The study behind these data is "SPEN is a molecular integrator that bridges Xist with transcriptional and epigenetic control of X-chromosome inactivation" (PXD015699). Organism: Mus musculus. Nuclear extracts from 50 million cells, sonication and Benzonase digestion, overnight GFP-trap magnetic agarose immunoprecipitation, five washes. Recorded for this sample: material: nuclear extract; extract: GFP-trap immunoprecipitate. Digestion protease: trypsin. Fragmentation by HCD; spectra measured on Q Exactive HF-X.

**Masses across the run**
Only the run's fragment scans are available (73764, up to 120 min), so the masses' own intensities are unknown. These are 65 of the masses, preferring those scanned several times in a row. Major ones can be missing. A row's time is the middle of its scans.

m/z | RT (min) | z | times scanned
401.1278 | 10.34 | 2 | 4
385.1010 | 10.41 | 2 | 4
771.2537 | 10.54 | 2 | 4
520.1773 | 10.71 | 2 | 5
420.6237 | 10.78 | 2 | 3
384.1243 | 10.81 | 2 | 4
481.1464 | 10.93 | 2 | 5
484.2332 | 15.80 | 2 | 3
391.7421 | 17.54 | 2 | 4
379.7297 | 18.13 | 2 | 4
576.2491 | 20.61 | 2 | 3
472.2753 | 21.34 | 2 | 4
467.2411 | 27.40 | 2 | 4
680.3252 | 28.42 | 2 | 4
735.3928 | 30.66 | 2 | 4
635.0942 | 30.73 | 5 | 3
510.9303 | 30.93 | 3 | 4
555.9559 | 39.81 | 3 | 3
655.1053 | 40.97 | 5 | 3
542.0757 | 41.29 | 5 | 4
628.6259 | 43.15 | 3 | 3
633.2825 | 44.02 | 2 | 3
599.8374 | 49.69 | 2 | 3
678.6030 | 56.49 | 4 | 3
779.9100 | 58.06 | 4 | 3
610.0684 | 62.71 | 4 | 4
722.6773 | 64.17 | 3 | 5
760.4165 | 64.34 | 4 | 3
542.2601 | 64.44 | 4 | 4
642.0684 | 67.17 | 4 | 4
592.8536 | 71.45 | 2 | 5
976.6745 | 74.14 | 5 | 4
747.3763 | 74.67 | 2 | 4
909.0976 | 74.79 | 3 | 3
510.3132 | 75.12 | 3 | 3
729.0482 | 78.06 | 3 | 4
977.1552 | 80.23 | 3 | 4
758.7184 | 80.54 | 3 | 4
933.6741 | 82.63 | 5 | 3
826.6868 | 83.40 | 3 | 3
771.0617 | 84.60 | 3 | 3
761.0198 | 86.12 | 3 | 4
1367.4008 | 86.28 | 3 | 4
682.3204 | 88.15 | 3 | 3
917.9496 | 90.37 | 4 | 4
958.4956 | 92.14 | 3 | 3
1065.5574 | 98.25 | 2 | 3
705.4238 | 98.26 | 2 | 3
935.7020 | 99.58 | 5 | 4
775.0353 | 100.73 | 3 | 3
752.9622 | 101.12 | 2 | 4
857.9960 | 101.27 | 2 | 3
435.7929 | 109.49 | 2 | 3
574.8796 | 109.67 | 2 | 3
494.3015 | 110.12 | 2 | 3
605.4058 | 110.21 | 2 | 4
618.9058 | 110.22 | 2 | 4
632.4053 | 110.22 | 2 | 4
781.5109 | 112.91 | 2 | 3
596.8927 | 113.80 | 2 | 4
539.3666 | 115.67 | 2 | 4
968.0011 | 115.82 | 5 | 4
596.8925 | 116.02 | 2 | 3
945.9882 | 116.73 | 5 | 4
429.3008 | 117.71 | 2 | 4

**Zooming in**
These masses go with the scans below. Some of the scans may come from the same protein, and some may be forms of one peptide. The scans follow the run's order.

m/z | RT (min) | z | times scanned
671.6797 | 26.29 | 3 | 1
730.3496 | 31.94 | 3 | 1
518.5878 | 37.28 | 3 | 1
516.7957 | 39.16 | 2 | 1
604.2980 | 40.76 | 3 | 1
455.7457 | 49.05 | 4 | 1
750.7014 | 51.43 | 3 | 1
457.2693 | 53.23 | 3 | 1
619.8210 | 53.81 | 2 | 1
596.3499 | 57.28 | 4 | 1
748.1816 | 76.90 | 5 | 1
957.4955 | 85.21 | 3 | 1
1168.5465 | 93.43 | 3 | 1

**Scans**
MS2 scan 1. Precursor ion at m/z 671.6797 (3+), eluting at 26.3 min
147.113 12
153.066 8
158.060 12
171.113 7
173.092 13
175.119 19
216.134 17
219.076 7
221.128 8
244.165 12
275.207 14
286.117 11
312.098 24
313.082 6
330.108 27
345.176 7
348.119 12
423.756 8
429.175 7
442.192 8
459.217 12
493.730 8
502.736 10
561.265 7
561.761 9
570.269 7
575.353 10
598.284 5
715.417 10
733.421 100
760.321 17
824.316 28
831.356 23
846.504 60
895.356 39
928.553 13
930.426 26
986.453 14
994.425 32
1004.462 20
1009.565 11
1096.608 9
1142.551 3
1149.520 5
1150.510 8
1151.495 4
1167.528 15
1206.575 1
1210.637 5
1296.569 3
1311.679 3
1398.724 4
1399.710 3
Explained peaks:
147.113,y1
275.207,y2
575.353,y5
733.421,y7
846.504,y8
423.756,y8++
1009.565,y9
1096.608,y10
1210.637,y11
1311.679,y12
1398.724,y13
216.134,b2
345.176,b3
173.092,b3++
459.217,b4
1004.462,b10
502.736,b10++
1167.528,b11
715.417,y7-H2O
442.192,b4-NH3
598.284,b6-NH3
986.453,b10-H2O
493.730,b10-H2O++
1149.520,b11-H2O
1150.510,b11-NH3
171.113,internal-LG
Likeliest peptide: SKENGVSTNSYLGTSNVKK, very high
Protein: Replication factor C subunit 1 (Rfc1, P35601)

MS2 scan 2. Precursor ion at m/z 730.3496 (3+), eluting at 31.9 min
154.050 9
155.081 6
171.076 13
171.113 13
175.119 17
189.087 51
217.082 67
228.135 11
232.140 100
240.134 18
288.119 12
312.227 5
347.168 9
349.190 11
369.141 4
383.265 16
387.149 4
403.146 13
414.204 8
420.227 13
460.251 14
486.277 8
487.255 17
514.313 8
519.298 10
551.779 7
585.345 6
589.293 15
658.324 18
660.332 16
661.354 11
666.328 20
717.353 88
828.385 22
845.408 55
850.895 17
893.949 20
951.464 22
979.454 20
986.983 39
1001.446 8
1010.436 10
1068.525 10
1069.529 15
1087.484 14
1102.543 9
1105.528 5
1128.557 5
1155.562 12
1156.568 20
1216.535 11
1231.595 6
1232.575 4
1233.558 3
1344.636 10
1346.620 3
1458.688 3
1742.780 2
Explained peaks:
175.119,y1
232.140,y2
347.168,y3
460.251,y4
589.293,y5
660.332,y6
717.353,y7
845.408,y8
487.255,y9++
1102.543,y10
551.779,y10++
1231.595,y11
893.949,y16++
951.464,y17++
986.983,y18++
658.324,y18+++
217.082,b2
288.119,b3
403.146,b4
1087.484,b10
1216.535,b11
1344.636,b12
979.454,b18++
828.385,y8-NH3
414.204,y8-H2O++
189.087,a2
228.135,internal-NL
387.149,internal-EADA
Likeliest peptide: SEADAEKNLEEKQGAEIDGR, very high
Protein: Nucleolin (Ncl, P09405)

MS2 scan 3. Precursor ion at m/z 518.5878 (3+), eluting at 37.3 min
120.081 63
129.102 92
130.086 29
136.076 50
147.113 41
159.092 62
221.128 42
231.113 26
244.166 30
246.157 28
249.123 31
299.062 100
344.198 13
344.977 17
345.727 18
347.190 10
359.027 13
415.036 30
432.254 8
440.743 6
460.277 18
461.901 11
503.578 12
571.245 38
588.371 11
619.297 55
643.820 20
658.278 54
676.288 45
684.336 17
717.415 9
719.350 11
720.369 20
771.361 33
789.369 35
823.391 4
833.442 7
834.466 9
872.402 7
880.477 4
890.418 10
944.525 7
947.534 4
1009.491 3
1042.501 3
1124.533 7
Explained peaks:
147.113,y1
347.190,y3
460.277,y4
588.371,y5
717.415,y6
880.477,y7
440.743,y7++
1124.533,y9
684.336,y11++
129.102,y1-H2O
130.086,y1-NH3
136.076,imm. Y
159.092,imm. W
Likeliest peptide: WDKDEYEKLAEK, very high
Protein: Zinc finger matrin-type protein 2 (Zmat2, Q9CPW7)

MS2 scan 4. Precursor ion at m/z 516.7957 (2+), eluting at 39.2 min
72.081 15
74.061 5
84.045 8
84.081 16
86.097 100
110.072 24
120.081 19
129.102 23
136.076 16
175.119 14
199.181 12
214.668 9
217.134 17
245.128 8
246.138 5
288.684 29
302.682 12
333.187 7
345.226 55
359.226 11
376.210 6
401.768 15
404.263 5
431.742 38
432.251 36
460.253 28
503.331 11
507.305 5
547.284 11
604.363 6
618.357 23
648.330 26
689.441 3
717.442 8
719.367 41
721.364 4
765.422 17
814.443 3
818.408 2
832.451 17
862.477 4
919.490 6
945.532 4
Explained peaks:
404.263,y3
503.331,y4
618.357,y5
765.422,y6
862.477,y7
431.742,y7++
919.490,y8
460.253,y8++
129.102,y1-H2O
72.081,imm. V
74.061,imm. T
84.081,imm. K-NH3
86.097,imm. L/I
120.081,imm. F
Likeliest peptide: LGPFDVTRK, very high
Protein: Replication factor C subunit 1 (Rfc1, P35601)
Probably mixed in: HGKAPILIATDVASR, 3+, precursor 516.97. Ions: y1 175.119, y3 333.187, y5 547.284, y6 648.330, b7 717.442, y7 719.367, y8 832.451, y9 945.532

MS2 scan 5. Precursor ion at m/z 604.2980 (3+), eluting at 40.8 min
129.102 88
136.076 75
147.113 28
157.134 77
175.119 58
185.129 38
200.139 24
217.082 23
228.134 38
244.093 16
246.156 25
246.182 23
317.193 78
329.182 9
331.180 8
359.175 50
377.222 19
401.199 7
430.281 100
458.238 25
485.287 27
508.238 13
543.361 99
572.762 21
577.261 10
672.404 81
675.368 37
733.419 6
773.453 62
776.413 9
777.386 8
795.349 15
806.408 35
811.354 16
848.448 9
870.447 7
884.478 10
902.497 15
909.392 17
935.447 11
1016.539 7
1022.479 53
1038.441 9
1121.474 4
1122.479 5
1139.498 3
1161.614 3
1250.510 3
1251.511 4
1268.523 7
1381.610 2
Explained peaks:
175.119,y1
246.156,y2
317.193,y3
430.281,y4
543.361,y5
672.404,y6
773.453,y7
902.497,y8
1016.539,y9
200.139,b2
329.182,b3
795.349,b7
909.392,b8
1038.441,b9
1139.498,b10
1268.523,b11
1381.610,b12
884.478,y8-H2O
1121.474,b10-H2O
1250.510,b11-H2O
1251.511,b11-NH3
157.134,internal-LA-CO
185.129,internal-LA
217.082,internal-ES
244.093,internal-NE
136.076,imm. Y
1122.479,b10-H2O isotope
Likeliest peptide: AKEESSYNETELLAAR, very high
Protein: Replication factor C subunit 1 (Rfc1, P35601)

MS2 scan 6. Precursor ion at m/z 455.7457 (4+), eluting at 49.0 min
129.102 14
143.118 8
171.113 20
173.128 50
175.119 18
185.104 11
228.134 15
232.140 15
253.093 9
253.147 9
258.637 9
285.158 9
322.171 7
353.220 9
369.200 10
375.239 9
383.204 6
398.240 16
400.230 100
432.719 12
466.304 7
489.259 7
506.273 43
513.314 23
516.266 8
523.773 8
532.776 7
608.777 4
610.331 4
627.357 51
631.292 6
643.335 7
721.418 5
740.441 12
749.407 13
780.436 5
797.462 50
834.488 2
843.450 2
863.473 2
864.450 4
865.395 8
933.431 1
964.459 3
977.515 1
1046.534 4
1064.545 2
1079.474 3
Explained peaks:
175.119,y1
375.239,y3
506.273,y4
643.335,y5
322.171,y5++
843.450,y7
253.093,b2
749.407,b6
432.719,b7++
977.515,b8
489.259,b8++
1064.545,b9
532.776,b9++
1046.534,b9-H2O
523.773,b9-H2O++
Likeliest peptide: HDRIVQDLSLHMSLR, very high
Protein: Replication factor C subunit 1 (Rfc1, P35601)
Probably mixed in: LGLNLPAGR, 2+, precursor 455.78. Ions: b2 171.113, y2 232.140, b4 398.240, y4 400.230, y5 513.314, y6 627.357, y7 740.441, y8 797.462

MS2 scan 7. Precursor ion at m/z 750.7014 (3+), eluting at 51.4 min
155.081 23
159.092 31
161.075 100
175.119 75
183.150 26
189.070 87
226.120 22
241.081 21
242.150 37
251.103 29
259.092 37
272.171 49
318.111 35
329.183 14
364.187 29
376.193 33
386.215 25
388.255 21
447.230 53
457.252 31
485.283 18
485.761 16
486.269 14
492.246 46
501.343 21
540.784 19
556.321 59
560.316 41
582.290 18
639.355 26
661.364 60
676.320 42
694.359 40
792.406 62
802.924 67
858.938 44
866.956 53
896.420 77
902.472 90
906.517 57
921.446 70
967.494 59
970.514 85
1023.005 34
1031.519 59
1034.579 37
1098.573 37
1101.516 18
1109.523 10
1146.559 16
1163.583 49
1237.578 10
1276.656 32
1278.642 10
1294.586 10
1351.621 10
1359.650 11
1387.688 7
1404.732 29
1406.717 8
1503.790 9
Explained peaks:
175.119,y1
376.193,y3
447.230,y4
560.316,y5
661.364,y6
792.406,y7
921.446,y8
1163.583,y10
582.290,y10++
1276.656,y11
1404.732,y12
1503.790,y13
802.924,y14++
866.956,y15++
902.472,y16++
1031.519,y18++
189.070,b2
318.111,b3
1146.559,y10-NH3
1387.688,y12-NH3
694.359,y12-NH3++
1023.005,y18-NH3++
161.075,a2
241.081,internal-EE-H2O
242.150,internal-QL
259.092,internal-EE
329.183,internal-QTV
Likeliest peptide: GMEEAQTVQLNKEMTLASNR, very high
Protein: Vacuolar protein sorting-associated protein 37B (Vps37b, Q8R0J7)

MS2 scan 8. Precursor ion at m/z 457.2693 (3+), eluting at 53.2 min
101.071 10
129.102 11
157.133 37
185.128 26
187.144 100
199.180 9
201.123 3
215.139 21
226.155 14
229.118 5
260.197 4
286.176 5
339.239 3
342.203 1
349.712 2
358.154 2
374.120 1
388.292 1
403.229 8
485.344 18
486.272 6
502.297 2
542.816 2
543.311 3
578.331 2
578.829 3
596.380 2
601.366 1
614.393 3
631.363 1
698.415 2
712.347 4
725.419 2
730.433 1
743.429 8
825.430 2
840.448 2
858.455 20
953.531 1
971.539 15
Explained peaks:
260.197,y2
388.292,y3
485.344,y4
614.393,y5
743.429,y6
858.455,y7
971.539,y8
486.272,y8++
542.816,y9++
578.331,y10++
215.139,b2
286.176,b3
129.102,y1-H2O
596.380,y5-H2O
725.419,y6-H2O
840.448,y7-H2O
953.531,y8-H2O
187.144,a2
157.133,internal-LA-CO
185.128,internal-LA
201.123,internal-LD-CO
226.155,internal-PK
229.118,internal-LD
339.239,internal-PKI
342.203,internal-LLD
374.120,internal-DEE
Likeliest peptide: TLALLDEEPKIK, very high
Protein: Replication factor C subunit 1 (Rfc1, P35601)

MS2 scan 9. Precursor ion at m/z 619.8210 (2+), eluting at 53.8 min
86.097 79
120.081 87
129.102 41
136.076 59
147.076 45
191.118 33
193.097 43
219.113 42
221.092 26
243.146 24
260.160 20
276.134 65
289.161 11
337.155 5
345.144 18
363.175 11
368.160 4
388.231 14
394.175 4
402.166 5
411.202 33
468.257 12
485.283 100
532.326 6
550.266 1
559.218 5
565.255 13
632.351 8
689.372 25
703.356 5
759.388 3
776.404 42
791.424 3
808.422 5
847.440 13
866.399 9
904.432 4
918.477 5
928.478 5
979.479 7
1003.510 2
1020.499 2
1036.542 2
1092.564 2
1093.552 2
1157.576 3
Explained peaks:
147.076,y1
260.160,y2
565.255,b5
866.399,b8
979.479,b9
1092.564,b10
363.175,internal-PHQ
86.097,imm. L/I
120.081,imm. F
Likeliest peptide: MAPHQPGFILQ, very high
Protein: Vacuolar protein sorting-associated protein 37B (Vps37b, Q8R0J7)

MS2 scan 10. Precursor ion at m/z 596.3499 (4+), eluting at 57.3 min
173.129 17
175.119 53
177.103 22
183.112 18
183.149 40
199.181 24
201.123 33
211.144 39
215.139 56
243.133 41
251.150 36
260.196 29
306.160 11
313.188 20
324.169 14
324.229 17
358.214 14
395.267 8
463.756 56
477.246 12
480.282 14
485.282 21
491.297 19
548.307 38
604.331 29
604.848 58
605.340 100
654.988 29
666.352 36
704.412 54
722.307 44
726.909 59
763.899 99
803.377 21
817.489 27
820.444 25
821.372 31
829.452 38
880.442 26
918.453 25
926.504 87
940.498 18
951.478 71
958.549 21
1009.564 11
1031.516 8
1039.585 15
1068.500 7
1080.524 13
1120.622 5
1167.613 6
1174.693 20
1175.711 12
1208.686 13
Explained peaks:
491.297,y4
605.340,y5
704.412,y6
817.489,y7
1174.693,y10
958.549,b9
548.307,b10++
1208.686,b11
604.848,b11++
726.909,b13++
358.214,internal-LPF
Likeliest peptide: RPPPPNSVIHLPFIIVNTSRK, high
Protein: Transcription factor Dp-1 (Tfdp1, Q08639)

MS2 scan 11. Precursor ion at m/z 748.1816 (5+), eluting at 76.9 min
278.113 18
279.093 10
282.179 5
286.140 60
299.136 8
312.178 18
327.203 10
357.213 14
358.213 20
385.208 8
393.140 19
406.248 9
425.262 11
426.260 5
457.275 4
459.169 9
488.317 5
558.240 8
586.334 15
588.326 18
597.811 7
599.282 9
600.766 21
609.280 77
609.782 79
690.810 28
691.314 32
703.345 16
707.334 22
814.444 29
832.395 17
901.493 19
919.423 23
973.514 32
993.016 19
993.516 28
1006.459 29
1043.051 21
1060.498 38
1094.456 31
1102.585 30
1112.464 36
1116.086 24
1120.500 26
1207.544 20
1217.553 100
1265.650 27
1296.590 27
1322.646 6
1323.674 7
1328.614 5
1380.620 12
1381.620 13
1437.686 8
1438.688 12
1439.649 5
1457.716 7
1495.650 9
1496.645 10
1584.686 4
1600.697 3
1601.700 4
Explained peaks:
406.248,y3
973.514,y10
993.016,y18++
1116.086,y20++
814.444,y22+++
1112.464,b9
1296.590,b11
1094.456,b9-H2O
1207.544,b10-H2O
993.516,y18++ isotope
Likeliest peptide: SDLFFHDYSIAPLFVQENYLHVKPVAAGGDMKK, low
Protein: Replication factor C subunit 1 (Rfc1, P35601), if the peptide is right
Probably mixed in: GLDVEDVKFVINYDYPNSSEDYIHR, 4+, precursor 747.61. Ions: b3 286.140, y2 312.178, b4 385.208, y3 425.262, y4 588.326, y6 832.395, y7 919.423, y8 1006.459, b10 1102.585, y9 1120.500, y10 1217.553, y11 1380.620, y12 1495.650

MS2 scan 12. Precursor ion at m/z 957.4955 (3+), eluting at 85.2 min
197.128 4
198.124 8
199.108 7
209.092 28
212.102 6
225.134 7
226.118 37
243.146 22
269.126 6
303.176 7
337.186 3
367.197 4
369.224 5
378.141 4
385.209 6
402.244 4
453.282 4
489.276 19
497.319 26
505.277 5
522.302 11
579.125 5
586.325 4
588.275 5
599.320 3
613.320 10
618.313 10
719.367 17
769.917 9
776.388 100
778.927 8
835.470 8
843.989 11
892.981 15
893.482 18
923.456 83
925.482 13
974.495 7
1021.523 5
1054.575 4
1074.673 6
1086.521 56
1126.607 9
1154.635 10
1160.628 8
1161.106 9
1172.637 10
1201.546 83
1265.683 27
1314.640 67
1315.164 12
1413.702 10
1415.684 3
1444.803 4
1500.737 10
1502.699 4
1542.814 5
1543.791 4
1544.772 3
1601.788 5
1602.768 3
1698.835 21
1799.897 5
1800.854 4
Explained peaks:
303.176,y2
402.244,y3
489.276,y4
618.313,y5
719.367,y6
776.388,y7
923.456,y8
1086.521,y9
1201.546,y10
1314.640,y11
1413.702,y12
1500.737,y13
1601.788,y14
1698.835,y15
1799.897,y16
243.146,b2
453.282,b4
1172.637,b10
778.927,b14++
835.470,b15++
892.981,b16++
1160.628,y21-H3PO4++
1265.683,y23-H3PO4++
225.134,b2-H2O
226.118,b2-NH3
522.302,b5-H3PO4
1054.575,b9-NH3
1074.673,b10-H3PO4
1154.635,b10-H2O
769.917,b14-H2O++
843.989,b16-H3PO4++
199.108,internal-TP
378.141,internal-PLS[+79.9663]
385.209,internal-PTSV
588.275,internal-PLS[+79.9663]PI
613.320,internal-PTSVLD
893.482,b16++ isotope
Likeliest peptide: NKPLS[+79.9663]PIKLTPTSVLDYFGTESVQR, high
Protein: Replication factor C subunit 1 (Rfc1, P35601)

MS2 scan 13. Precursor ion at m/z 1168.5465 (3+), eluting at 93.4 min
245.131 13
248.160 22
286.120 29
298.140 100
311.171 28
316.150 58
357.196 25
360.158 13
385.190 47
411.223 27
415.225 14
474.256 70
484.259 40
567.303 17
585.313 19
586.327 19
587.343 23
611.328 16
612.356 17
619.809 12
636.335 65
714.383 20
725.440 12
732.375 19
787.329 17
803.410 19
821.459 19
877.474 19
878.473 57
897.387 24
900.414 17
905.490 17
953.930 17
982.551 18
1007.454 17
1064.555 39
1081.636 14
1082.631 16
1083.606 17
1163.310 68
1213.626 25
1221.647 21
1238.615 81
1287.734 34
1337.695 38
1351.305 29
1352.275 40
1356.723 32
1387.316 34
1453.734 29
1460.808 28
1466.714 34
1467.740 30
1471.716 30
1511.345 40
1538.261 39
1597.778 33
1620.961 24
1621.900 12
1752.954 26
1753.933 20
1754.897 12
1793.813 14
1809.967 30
Explained peaks:
636.335,y6
821.459,y8
411.223,y8++
878.473,y9
1064.555,y10
1238.615,y12
619.809,y12++
1337.695,y13
1466.714,y14
1597.778,y15
245.131,b2
360.158,b3
787.329,b6
900.414,b7
897.387,b14++
953.930,b15++
298.140,internal-EVS-H2O
316.150,internal-EVS
Likeliest peptide: LMDTYYLMKEDFENIMEVSSWGGKPSAFSK, high
Protein: Replication factor C subunit 1 (Rfc1, P35601)

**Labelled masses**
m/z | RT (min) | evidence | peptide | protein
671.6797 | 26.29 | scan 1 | SKENGVSTNSYLGTSNVKK | Rfc1
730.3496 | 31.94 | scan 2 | SEADAEKNLEEKQGAEIDGR | Ncl
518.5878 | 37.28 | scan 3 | WDKDEYEKLAEK | Zmat2
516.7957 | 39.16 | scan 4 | LGPFDVTRK | Rfc1
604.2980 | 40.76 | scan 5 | AKEESSYNETELLAAR | Rfc1
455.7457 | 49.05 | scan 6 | HDRIVQDLSLHMSLR | Rfc1
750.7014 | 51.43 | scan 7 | GMEEAQTVQLNKEMTLASNR | Vps37b
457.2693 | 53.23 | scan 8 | TLALLDEEPKIK | Rfc1
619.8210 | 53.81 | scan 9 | MAPHQPGFILQ | Vps37b
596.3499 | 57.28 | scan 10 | RPPPPNSVIHLPFIIVNTSRK | Tfdp1
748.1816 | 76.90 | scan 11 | SDLFFHDYSIAPLFVQENYLHVKPVAAGGDMKK (uncertain) | Rfc1, if the peptide is right
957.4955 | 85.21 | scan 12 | NKPLS[+79.9663]PIKLTPTSVLDYFGTESVQR | Rfc1
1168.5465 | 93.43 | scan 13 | LMDTYYLMKEDFENIMEVSSWGGKPSAFSK | Rfc1

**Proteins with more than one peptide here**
- Scans 1, 4, 5, 6, 8, 12 and 13: 7 peptides of Replication factor C subunit 1 (Rfc1, P35601). These scans cover residues 124-142, 151-175, 227-238, 321-336, 830-838, 956-970 and 1008-1037 of its 1131 residues. Scan 11 may belong here too.
- Scans 7 and 9: 2 peptides of Vacuolar protein sorting-associated protein 37B (Vps37b, Q8R0J7). These scans cover residues 34-53 and 275-285 of its 285 residues.